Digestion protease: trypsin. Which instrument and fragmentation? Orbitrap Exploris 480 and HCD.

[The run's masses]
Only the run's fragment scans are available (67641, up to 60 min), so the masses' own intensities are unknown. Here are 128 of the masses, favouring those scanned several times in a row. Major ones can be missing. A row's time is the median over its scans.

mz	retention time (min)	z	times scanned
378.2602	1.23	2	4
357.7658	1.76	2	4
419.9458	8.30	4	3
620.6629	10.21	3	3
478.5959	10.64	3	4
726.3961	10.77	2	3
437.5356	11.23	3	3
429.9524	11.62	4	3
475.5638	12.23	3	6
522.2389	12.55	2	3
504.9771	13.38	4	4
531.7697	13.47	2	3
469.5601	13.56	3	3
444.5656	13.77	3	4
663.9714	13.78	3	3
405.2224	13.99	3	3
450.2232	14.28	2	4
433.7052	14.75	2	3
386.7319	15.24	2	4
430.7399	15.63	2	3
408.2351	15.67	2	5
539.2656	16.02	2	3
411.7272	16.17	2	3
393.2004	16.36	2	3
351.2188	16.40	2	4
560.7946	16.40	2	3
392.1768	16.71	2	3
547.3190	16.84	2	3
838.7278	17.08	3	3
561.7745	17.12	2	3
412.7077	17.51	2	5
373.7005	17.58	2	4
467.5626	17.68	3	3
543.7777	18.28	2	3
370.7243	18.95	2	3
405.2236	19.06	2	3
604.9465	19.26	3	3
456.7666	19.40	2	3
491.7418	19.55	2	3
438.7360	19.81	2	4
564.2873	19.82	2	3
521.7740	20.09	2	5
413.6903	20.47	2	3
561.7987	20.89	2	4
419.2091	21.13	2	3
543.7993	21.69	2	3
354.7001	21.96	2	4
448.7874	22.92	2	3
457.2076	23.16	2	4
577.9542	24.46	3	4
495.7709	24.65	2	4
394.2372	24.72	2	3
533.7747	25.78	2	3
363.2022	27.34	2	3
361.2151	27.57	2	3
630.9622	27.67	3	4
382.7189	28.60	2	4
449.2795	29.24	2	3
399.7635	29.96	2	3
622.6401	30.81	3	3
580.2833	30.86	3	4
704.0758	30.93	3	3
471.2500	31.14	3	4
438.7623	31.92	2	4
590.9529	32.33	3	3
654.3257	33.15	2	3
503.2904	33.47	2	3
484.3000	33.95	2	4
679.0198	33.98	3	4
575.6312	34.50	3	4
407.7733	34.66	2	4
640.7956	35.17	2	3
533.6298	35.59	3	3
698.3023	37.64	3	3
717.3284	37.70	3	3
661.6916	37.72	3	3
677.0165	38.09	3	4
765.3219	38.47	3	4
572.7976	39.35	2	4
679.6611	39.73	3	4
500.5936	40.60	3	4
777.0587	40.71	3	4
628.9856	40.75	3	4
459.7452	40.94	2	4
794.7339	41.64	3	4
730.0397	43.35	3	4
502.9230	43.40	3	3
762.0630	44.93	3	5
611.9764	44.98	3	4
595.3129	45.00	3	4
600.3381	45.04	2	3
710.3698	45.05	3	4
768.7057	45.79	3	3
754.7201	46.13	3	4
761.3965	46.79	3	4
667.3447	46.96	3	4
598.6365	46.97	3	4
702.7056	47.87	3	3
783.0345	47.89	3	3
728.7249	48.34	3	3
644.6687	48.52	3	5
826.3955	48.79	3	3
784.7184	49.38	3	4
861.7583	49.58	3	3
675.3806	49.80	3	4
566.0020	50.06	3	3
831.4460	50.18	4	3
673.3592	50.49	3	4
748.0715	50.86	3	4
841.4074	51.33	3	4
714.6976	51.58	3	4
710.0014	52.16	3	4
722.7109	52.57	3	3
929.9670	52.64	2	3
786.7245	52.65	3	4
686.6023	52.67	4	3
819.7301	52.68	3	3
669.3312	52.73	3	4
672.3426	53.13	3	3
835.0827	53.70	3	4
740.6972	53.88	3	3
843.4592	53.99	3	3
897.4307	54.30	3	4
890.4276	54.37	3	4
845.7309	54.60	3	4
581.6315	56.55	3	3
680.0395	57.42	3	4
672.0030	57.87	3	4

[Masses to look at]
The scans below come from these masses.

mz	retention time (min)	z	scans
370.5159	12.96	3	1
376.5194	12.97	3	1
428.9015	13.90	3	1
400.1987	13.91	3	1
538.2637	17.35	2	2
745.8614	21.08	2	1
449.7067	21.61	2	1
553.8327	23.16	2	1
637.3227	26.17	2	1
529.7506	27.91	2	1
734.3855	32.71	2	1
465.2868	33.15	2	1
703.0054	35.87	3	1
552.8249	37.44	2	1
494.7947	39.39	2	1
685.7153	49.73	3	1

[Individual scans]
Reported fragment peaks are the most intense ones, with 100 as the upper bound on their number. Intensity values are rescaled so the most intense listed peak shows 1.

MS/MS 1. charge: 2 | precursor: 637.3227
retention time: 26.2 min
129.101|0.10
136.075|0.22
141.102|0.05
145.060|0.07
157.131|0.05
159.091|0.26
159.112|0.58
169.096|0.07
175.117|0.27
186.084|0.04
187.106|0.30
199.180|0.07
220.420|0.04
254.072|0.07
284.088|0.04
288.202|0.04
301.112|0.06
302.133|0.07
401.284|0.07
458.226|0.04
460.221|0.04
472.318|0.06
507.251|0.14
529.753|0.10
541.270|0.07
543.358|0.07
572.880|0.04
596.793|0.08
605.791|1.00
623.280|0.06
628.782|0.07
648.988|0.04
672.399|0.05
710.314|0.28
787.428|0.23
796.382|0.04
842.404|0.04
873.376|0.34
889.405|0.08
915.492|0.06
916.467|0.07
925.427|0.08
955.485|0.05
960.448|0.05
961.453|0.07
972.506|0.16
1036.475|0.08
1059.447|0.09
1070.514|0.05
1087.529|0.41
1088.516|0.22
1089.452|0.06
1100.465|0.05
Marked peaks:
* 175.12 = y1
* 288.20 = y2
* 401.28 = y3
* 472.32 = y4
* 543.36 = y5
* 672.40 = y6
* 787.43 = y7
* 915.49 = y8
* 972.51 = y9
* 1087.53 = y10
* 187.11 = b2
* 302.13 = b3
* 955.49 = y9-NH3
* 1070.51 = y10-NH3
* 169.10 = b2-H2O
* 159.11 = a2
* 186.08 = internal-GQ
* 301.11 = internal-DGQ
Top candidate: SVDGQDEAAILR
Assignment confidence: very strong, 99%
Competing matches: none

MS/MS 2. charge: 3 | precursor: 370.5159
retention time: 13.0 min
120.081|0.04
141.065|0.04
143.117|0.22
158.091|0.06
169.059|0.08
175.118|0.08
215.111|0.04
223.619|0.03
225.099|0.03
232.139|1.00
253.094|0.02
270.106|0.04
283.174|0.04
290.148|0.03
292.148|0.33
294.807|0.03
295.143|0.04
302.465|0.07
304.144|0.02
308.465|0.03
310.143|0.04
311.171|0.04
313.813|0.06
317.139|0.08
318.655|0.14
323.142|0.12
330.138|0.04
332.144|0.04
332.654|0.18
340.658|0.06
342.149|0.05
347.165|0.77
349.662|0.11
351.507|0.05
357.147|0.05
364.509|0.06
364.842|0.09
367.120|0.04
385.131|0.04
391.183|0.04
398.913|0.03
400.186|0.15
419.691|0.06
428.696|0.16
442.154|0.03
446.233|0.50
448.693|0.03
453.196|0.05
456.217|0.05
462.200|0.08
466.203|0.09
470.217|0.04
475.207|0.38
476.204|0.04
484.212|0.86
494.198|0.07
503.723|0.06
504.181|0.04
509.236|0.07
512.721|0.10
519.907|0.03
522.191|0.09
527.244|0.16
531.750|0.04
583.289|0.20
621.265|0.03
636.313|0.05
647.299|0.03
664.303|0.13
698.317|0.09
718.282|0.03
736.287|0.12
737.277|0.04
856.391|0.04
Marked peaks:
* 175.12 = y1
* 232.14 = y2
* 347.17 = y3
* 446.23 = y4
* 223.62 = y4²⁺
* 583.29 = y5
* 292.15 = y5²⁺
* 698.32 = y6
* 349.66 = y6²⁺
* 400.19 = y7²⁺
* 856.39 = y8
* 428.70 = y8²⁺
* 470.22 = y9²⁺
* 313.81 = y9³⁺
* 351.51 = y10³⁺
* 311.17 = b4
* 527.24 = b6
* 664.30 = b7
* 332.65 = b7²⁺
* 158.09 = y1-NH3
* 215.11 = y2-NH3
* 330.14 = y3-NH3
* 340.66 = y6-H2O²⁺
* 391.18 = y7-H2O²⁺
* 419.69 = y8-H2O²⁺
* 509.24 = b6-H2O
* 143.12 = a2
* 283.17 = a4
* 364.51 = parent-H2O³⁺
* 364.84 = parent-NH3³⁺
* 141.07 = internal-T(-18.01)G
Top candidate: GLT(-18.01)GTDHVDGR
Assignment confidence: strong, 85%
Competing matches: none

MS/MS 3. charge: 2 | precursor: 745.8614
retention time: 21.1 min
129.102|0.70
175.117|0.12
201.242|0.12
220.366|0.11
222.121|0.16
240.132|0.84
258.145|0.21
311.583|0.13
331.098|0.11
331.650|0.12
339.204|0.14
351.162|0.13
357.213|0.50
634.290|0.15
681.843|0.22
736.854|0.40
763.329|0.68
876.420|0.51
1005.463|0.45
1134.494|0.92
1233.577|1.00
Marked peaks:
* 175.12 = y1
* 634.29 = y5
* 763.33 = y6
* 876.42 = y7
* 1005.46 = y8
* 1134.49 = y9
* 1233.58 = y10
* 258.15 = b2
* 357.21 = b3
* 240.13 = b2-H2O
* 339.20 = b3-H2O
* 736.85 = parent-H2O²⁺
Top candidate: EKVEEIEAEQMR
Assignment confidence: very strong, 99%
Competing matches: none

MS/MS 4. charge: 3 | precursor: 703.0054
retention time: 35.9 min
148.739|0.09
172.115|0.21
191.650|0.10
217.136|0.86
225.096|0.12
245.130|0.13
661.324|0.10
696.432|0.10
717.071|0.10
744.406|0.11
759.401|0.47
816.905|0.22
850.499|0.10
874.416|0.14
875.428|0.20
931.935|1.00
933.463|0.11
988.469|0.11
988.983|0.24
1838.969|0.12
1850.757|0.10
Marked peaks:
* 225.10 = y3²⁺
* 661.32 = y5
* 759.40 = y13²⁺
* 816.91 = y14²⁺
* 874.42 = y15²⁺
* 931.94 = y16²⁺
* 988.47 = y17²⁺
* 245.13 = b2
* 217.14 = a2
Top candidate: MIDDDGYRPNVGIVIC(+57.02)NR
Assignment confidence: strong, 90%
Competing matches: none

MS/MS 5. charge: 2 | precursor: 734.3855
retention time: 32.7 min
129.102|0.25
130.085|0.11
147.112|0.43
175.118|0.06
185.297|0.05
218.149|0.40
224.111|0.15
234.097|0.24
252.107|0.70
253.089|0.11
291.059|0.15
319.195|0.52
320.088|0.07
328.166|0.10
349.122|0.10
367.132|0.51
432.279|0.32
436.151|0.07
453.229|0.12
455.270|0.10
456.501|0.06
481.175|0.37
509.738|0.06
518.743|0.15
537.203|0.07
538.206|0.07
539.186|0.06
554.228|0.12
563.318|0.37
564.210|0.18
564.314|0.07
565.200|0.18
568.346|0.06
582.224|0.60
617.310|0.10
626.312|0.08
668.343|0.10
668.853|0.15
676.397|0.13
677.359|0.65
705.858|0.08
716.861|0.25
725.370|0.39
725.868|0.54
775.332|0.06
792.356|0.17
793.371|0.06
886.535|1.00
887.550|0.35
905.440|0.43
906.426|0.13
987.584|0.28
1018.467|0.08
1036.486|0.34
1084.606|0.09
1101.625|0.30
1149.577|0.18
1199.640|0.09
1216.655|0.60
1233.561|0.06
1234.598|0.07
Marked peaks:
* 147.11 = y1
* 218.15 = y2
* 319.20 = y3
* 432.28 = y4
* 563.32 = y5
* 676.40 = y6
* 886.54 = y8
* 987.58 = y9
* 1101.63 = y10
* 1216.66 = y11
* 677.36 = y12²⁺
* 252.11 = b3
* 367.13 = b4
* 481.18 = b5
* 582.22 = b6
* 792.36 = b8
* 905.44 = b9
* 453.23 = b9²⁺
* 1036.49 = b10
* 518.74 = b10²⁺
* 129.10 = y1-H2O
* 130.09 = y1-NH3
* 1084.61 = y10-NH3
* 234.10 = b3-H2O
* 349.12 = b4-H2O
* 564.21 = b6-H2O
* 565.20 = b6-NH3
* 775.33 = b8-NH3
* 1018.47 = b10-H2O
* 509.74 = b10-H2O²⁺
* 224.11 = a3
* 554.23 = a6
* 725.37 = parent-H2O²⁺
* 725.87 = parent-NH3²⁺
* 253.09 = internal-HD
* 568.35 = internal-PIIML
Top candidate: GGHDNTPIIMLTAK
Assignment confidence: very strong, 99%
Competing matches: none

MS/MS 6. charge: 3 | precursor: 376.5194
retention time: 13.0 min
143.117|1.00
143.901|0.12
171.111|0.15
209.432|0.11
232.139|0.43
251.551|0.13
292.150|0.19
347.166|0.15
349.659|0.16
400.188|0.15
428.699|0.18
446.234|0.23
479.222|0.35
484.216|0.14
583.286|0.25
Relative to scan 2, this peptide measures about 18.01 Da heavier. Shared peaks include scan 2's y2, y3, y4, y5, y5²⁺, y6²⁺, y7²⁺ and y8²⁺. Shifted by that mass, divided by the ion's charge: that scan's y9²⁺ to 479.22.
Marked peaks:
* 232.14 = y2
* 347.17 = y3
* 446.23 = y4
* 583.29 = y5
* 292.15 = y5²⁺
* 349.66 = y6²⁺
* 400.19 = y7²⁺
* 428.70 = y8²⁺
* 479.22 = y9²⁺
* 171.11 = b2
* 143.12 = a2
Top candidate: GLTGTDHVDGR
Assignment confidence: very strong, 99%
Competing matches: none

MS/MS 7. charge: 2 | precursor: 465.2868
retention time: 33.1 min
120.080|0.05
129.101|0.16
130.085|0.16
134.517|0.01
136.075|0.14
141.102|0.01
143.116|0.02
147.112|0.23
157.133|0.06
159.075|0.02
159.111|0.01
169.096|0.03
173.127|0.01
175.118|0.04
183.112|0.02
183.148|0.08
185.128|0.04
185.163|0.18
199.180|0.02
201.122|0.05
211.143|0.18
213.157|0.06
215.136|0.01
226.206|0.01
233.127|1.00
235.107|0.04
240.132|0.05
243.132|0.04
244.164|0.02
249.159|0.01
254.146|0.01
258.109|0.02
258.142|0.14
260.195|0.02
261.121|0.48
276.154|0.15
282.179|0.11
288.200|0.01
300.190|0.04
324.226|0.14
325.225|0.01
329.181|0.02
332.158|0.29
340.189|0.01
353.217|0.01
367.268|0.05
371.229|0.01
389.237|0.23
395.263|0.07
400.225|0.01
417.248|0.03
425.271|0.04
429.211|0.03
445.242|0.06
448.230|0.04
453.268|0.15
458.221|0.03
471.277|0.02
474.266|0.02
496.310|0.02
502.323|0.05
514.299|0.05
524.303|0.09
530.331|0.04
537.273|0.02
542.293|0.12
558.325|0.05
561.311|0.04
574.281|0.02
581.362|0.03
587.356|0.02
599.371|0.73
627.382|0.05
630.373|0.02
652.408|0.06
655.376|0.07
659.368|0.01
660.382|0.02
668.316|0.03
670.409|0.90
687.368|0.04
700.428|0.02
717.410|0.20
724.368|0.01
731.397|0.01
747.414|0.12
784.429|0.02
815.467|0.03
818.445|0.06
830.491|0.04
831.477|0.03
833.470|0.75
Marked peaks:
* 147.11 = y1
* 260.20 = y2
* 389.24 = y3
* 630.37 = y5
* 717.41 = y6
* 830.49 = y7
* 213.16 = b2
* 300.19 = b3
* 129.10 = y1-H2O
* 130.09 = y1-NH3
* 371.23 = y3-H2O
* 282.18 = b3-H2O
* 395.26 = b4-H2O
* 524.30 = b5-NH3
* 185.16 = a2
Top candidate: VLSLQELK
Assignment confidence: moderate, 75%
Competing matches: none

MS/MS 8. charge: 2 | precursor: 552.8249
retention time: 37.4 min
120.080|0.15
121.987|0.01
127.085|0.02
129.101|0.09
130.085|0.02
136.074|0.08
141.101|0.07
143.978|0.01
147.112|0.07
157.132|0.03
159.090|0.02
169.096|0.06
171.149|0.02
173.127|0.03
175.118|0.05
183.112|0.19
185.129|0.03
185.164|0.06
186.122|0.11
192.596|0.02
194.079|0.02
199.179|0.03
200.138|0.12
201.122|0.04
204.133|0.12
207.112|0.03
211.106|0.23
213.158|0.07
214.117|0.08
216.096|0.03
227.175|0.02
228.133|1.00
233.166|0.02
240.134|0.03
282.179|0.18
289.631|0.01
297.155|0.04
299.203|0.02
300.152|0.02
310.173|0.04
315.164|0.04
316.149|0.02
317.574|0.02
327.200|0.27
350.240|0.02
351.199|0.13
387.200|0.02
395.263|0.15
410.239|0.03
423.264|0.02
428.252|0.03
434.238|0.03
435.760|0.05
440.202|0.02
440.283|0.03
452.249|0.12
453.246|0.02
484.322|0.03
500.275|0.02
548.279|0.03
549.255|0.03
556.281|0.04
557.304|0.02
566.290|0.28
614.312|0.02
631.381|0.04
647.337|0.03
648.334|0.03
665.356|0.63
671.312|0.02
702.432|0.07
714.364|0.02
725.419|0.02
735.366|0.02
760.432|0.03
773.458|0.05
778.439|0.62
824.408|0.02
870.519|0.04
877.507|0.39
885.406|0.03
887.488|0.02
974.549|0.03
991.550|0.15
Marked peaks:
* 147.11 = y1
* 204.13 = y2
* 351.20 = y3
* 452.25 = y4
* 566.29 = y5
* 665.36 = y6
* 778.44 = y7
* 877.51 = y8
* 991.55 = y9
* 228.13 = b2
* 327.20 = b3
* 440.28 = b4
* 129.10 = y1-H2O
* 130.09 = y1-NH3
* 186.12 = y2-H2O
* 434.24 = y4-H2O
* 548.28 = y5-H2O
* 648.33 = y6-NH3
* 760.43 = y7-H2O
* 211.11 = b2-NH3
* 310.17 = b3-NH3
* 200.14 = a2
* 299.20 = a3
* 185.16 = internal-VL-CO
* 213.16 = internal-VL
* 214.12 = internal-NV
* 216.10 = internal-NT
* 297.16 = internal-VNT-H2O
* 315.16 = internal-VNT
* 120.08 = imm(F)
Top candidate: LNVLVNTFGK
Assignment confidence: very strong, 99%
Competing matches: none

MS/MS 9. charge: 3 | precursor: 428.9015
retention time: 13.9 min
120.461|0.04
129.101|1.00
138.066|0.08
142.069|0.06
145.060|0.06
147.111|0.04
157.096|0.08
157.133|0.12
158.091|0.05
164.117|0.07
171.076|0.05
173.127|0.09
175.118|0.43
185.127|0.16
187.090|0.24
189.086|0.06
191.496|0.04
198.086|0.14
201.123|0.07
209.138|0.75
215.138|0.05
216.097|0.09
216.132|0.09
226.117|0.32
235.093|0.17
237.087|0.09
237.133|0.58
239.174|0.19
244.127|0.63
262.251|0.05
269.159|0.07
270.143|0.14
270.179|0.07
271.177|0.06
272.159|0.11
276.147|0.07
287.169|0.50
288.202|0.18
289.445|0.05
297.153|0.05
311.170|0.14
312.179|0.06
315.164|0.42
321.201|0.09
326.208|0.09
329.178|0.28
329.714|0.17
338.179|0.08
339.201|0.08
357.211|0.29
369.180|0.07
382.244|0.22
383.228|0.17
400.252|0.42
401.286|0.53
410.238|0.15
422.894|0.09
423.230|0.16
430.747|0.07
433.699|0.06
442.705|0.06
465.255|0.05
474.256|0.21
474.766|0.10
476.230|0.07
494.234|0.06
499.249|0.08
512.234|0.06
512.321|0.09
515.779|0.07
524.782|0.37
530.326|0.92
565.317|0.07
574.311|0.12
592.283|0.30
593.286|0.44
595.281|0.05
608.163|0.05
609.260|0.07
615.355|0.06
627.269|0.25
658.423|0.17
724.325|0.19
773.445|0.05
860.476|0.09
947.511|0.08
Marked peaks:
* 175.12 = y1
* 288.20 = y2
* 401.29 = y3
* 530.33 = y4
* 658.42 = y5
* 329.71 = y5²⁺
* 773.45 = y6
* 860.48 = y7
* 430.75 = y7²⁺
* 947.51 = y8
* 474.26 = y8²⁺
* 524.78 = y9²⁺
* 574.31 = y10²⁺
* 237.13 = b2
* 338.18 = b3
* 627.27 = b6
* 442.71 = b8²⁺
* 499.25 = b9²⁺
* 158.09 = y1-NH3
* 271.18 = y2-NH3
* 512.32 = y4-H2O
* 321.20 = y5-NH3²⁺
* 465.26 = y8-H2O²⁺
* 515.78 = y9-H2O²⁺
* 565.32 = y10-H2O²⁺
* 494.23 = b5-H2O
* 609.26 = b6-H2O
* 369.18 = b7-H2O²⁺
* 433.70 = b8-H2O²⁺
* 209.14 = a2
* 422.89 = parent-H2O³⁺
* 423.23 = parent-NH3³⁺
* 171.08 = internal-TS-H2O
* 173.13 = internal-VT-CO
* 189.09 = internal-TS
* 201.12 = internal-VT
* 216.13 = internal-DK-CO
* 244.13 = internal-DK
Top candidate: HVTSSDKELLR
Assignment confidence: very strong, 99%
Competing matches: none

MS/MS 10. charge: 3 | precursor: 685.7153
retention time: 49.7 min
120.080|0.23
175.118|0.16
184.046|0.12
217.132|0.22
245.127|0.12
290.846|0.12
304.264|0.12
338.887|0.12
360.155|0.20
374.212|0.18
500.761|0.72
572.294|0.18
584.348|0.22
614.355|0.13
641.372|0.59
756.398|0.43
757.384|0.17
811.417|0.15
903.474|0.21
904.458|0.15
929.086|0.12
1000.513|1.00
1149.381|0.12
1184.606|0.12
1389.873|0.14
Marked peaks:
* 175.12 = y1
* 374.21 = y4
* 584.35 = y6
* 641.37 = y7
* 756.40 = y8
* 903.47 = y9
* 1000.51 = y10
* 500.76 = y10²⁺
* 614.36 = b7
* 217.13 = internal-PF-CO
* 245.13 = internal-PF
* 360.16 = internal-PFD
* 120.08 = imm(F)
Top candidate: IGTSAALAISGIPFDGPIGAAR
Assignment confidence: strong, 90%
Competing matches: none

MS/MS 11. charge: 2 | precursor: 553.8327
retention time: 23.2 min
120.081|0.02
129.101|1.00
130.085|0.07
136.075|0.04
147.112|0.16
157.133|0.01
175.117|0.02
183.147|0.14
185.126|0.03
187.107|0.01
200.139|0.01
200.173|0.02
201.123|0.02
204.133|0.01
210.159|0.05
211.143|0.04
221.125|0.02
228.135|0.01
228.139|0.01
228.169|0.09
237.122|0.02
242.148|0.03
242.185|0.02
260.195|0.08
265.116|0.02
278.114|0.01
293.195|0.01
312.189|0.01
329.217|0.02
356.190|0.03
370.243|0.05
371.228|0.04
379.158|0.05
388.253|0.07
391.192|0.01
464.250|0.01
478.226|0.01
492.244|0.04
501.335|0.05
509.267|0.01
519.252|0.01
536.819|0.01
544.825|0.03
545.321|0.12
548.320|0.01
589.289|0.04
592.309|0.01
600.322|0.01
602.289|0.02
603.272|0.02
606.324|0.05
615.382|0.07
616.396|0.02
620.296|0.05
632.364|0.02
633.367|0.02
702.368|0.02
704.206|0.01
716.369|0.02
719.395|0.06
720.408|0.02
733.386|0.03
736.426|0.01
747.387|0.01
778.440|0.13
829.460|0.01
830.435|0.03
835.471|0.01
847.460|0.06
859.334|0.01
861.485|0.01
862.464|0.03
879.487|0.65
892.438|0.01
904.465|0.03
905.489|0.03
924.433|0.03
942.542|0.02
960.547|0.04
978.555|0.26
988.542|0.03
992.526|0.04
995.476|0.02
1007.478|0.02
Marked peaks:
* 147.11 = y1
* 260.20 = y2
* 388.25 = y3
* 501.34 = y4
* 615.38 = y5
* 778.44 = y6
* 879.49 = y7
* 978.56 = y8
* 228.17 = b2
* 329.22 = b3
* 606.32 = b5
* 847.46 = b7
* 960.55 = b8
* 129.10 = y1-H2O
* 130.09 = y1-NH3
* 242.19 = y2-H2O
* 370.24 = y3-H2O
* 371.23 = y3-NH3
* 861.49 = y7-H2O
* 862.46 = y7-NH3
* 210.16 = b2-H2O
* 211.14 = b2-NH3
* 312.19 = b3-NH3
* 589.29 = b5-NH3
* 829.46 = b7-H2O
* 830.44 = b7-NH3
* 942.54 = b8-H2O
* 200.17 = a2
* 544.83 = parent-H2O²⁺
* 545.32 = parent-NH3²⁺
* 200.14 = internal-NI-CO
* 201.12 = internal-VT
* 228.14 = internal-NI
* 237.12 = internal-TY-CO
* 242.15 = internal-IQ
* 265.12 = internal-TY
* 278.11 = internal-YN
* 356.19 = internal-NIQ
* 379.16 = internal-TYN
* 391.19 = internal-YNI
* 478.23 = internal-VTYN
* 492.24 = internal-TYNI
* 519.25 = internal-YNIQ
* 136.08 = imm(Y)
Top candidate: KVTYNIQIK
Assignment confidence: very strong, 99%
Competing matches: none

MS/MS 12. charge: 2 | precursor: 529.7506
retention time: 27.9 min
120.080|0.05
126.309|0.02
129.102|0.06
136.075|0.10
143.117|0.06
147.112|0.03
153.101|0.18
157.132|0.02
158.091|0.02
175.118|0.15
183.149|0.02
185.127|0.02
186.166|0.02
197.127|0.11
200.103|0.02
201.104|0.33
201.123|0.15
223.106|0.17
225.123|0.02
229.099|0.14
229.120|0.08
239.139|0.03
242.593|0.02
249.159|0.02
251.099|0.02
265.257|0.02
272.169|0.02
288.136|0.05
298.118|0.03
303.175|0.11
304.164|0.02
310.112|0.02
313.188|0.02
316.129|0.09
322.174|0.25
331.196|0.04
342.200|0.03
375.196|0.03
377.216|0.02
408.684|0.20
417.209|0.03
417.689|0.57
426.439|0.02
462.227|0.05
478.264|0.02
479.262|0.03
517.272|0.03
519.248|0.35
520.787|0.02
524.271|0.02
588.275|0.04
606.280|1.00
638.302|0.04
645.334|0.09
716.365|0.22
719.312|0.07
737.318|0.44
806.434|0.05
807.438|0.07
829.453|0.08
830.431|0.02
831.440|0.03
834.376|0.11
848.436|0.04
Marked peaks:
* 175.12 = y1
* 375.20 = y3
* 462.23 = y4
* 519.25 = y5
* 606.28 = y6
* 737.32 = y7
* 834.38 = y8
* 417.69 = y8²⁺
* 225.12 = b2
* 322.17 = b3
* 158.09 = y1-NH3
* 588.28 = y6-H2O
* 719.31 = y7-H2O
* 408.68 = y8-H2O²⁺
* 197.13 = a2
* 201.10 = internal-PM-CO
* 229.10 = internal-PM
* 298.12 = internal-PMS-H2O
* 316.13 = internal-PMS
Top candidate: (-17.03)-QLPMSGSAER
Assignment confidence: very strong, 99%
Competing matches: none

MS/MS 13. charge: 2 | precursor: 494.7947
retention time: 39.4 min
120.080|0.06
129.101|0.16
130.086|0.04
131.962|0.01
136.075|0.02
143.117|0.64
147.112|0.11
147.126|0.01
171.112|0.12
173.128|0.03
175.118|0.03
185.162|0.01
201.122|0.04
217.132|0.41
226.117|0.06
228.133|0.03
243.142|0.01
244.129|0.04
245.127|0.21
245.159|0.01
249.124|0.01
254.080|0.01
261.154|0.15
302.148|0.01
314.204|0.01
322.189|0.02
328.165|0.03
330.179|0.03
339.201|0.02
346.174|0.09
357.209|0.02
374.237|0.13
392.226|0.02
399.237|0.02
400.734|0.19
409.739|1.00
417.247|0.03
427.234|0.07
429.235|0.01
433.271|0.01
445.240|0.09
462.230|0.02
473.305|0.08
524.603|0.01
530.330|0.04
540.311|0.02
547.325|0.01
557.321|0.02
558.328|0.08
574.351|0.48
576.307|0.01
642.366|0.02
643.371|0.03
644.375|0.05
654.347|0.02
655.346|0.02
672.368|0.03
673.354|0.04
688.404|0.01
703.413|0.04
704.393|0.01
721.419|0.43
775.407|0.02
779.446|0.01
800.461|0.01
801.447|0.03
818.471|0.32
Marked peaks:
* 147.11 = y1
* 261.15 = y2
* 374.24 = y3
* 473.31 = y4
* 574.35 = y5
* 721.42 = y6
* 818.47 = y7
* 409.74 = y7²⁺
* 171.11 = b2
* 129.10 = y1-H2O
* 130.09 = y1-NH3
* 243.14 = y2-H2O
* 244.13 = y2-NH3
* 357.21 = y3-NH3
* 557.32 = y5-NH3
* 703.41 = y6-H2O
* 704.39 = y6-NH3
* 800.46 = y7-H2O
* 801.45 = y7-NH3
* 400.73 = y7-H2O²⁺
* 143.12 = a2
* 173.13 = internal-TV-CO
* 201.12 = internal-TV
* 217.13 = internal-PF-CO
* 228.13 = internal-LN
* 245.13 = internal-PF
* 314.20 = internal-TVL
* 328.17 = internal-PFT-H2O
* 346.17 = internal-PFT
* 445.24 = internal-PFTV
* 558.33 = internal-PFTVL
* 672.37 = internal-PFTVLN
* 120.08 = imm(F)
Top candidate: GLPFTVLNK
Assignment confidence: very strong, 99%
Competing matches: none

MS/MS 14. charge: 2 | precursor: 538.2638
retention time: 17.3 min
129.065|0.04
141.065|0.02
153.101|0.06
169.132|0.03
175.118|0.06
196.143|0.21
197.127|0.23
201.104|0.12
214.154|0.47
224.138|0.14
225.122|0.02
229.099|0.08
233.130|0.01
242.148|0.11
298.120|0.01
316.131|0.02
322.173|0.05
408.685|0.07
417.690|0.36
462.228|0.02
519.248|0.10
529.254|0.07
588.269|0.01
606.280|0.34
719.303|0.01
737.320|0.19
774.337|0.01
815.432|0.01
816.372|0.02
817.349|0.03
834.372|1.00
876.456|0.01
Compared with scan 12, the neutral mass is about 17.03 Da heavier. Recurring here: that scan's y1, y4, y5, y6, y7, y8 and y8²⁺. Shifted by that mass: that scan's b2 to 242.15.
Marked peaks:
* 175.12 = y1
* 462.23 = y4
* 519.25 = y5
* 606.28 = y6
* 737.32 = y7
* 834.37 = y8
* 417.69 = y8²⁺
* 242.15 = b2
* 588.27 = y6-H2O
* 719.30 = y7-H2O
* 817.35 = y8-NH3
* 408.69 = y8-H2O²⁺
* 224.14 = b2-H2O
* 225.12 = b2-NH3
* 322.17 = b3-NH3
* 214.15 = a2
* 529.25 = parent-H2O²⁺
* 201.10 = internal-PM-CO
* 229.10 = internal-PM
* 298.12 = internal-PMS-H2O
* 316.13 = internal-PMS
Top candidate: QLPMSGSAER
Assignment confidence: very strong, 99%
Competing matches: none

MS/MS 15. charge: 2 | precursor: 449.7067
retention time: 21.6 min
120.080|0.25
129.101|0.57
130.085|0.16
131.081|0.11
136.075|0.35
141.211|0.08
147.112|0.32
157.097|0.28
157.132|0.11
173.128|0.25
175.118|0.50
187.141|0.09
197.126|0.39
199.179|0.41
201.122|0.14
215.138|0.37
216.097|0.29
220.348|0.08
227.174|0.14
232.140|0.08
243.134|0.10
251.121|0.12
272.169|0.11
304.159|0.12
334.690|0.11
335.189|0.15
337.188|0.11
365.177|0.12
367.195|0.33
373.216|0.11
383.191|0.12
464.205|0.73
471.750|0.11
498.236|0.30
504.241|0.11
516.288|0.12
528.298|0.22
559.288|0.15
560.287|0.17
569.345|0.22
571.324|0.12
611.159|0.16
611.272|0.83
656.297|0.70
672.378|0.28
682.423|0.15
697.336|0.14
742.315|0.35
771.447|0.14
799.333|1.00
Marked peaks:
* 175.12 = y1
* 464.21 = y4
* 611.27 = y5
* 742.32 = y6
* 799.33 = y7
* 157.10 = b2
* 129.10 = a2
* 120.08 = imm(F)
Top candidate: VGMFSSDR
Assignment confidence: very strong, 98%
Competing matches: none

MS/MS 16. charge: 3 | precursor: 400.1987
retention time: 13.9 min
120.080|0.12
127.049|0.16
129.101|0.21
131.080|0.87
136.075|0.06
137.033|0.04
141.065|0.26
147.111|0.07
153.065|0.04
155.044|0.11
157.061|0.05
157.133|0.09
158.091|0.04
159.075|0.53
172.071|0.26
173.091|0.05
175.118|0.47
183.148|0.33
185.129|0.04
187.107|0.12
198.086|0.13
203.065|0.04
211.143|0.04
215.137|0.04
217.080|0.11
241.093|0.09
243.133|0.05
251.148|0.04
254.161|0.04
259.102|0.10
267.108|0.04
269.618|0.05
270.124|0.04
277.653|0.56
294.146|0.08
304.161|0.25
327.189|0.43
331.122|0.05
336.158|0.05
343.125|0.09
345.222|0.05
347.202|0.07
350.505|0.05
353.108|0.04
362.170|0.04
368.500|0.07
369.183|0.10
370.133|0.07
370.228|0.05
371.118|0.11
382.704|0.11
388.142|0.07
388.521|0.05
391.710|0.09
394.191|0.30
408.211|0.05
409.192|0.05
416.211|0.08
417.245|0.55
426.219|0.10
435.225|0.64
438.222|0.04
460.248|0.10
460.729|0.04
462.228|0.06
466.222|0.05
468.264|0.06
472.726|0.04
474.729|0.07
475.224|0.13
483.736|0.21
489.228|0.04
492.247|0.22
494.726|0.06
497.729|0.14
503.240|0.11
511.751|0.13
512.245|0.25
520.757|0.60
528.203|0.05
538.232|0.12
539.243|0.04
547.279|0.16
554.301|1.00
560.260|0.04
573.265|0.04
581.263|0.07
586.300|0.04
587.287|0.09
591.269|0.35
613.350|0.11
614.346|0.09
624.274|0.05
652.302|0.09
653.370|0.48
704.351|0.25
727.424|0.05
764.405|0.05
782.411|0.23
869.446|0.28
Marked peaks:
* 175.12 = y1
* 304.16 = y2
* 417.25 = y3
* 554.30 = y4
* 277.65 = y4²⁺
* 653.37 = y5
* 327.19 = y5²⁺
* 782.41 = y6
* 391.71 = y6²⁺
* 869.45 = y7
* 435.23 = y7²⁺
* 492.25 = y8²⁺
* 520.76 = y9²⁺
* 159.08 = b2
* 158.09 = y1-NH3
* 764.41 = y6-H2O
* 382.70 = y6-H2O²⁺
* 426.22 = y7-H2O²⁺
* 483.74 = y8-NH3²⁺
* 511.75 = y9-H2O²⁺
* 512.25 = y9-NH3²⁺
* 141.07 = b2-H2O
* 198.09 = b3-H2O
* 528.20 = b6-H2O
* 131.08 = a2
* 394.19 = parent-H2O³⁺
* 172.07 = internal-GN
* 215.14 = internal-LE-CO
* 217.08 = internal-SE
* 241.09 = internal-GNS-H2O
* 243.13 = internal-LE
* 251.15 = internal-HL
* 259.10 = internal-GNS
* 331.12 = internal-NSE
* 388.14 = internal-GNSE
Top candidate: GTGNSEVHLER
Assignment confidence: very strong, 99%
Competing matches: none

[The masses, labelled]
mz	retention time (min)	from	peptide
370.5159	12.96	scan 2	GLT(-18.01)GTDHVDGR
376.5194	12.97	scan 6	GLTGTDHVDGR
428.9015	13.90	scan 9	HVTSSDKELLR
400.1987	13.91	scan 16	GTGNSEVHLER
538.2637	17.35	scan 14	QLPMSGSAER
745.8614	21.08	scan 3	EKVEEIEAEQMR
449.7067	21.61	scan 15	VGMFSSDR
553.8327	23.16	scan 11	KVTYNIQIK
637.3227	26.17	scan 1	SVDGQDEAAILR
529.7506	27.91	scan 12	(-17.03)-QLPMSGSAER
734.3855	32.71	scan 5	GGHDNTPIIMLTAK
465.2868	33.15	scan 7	VLSLQELK (uncertain)
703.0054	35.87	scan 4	MIDDDGYRPNVGIVIC(+57.02)NR
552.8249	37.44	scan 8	LNVLVNTFGK
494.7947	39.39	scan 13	GLPFTVLNK
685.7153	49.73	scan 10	IGTSAALAISGIPFDGPIGAAR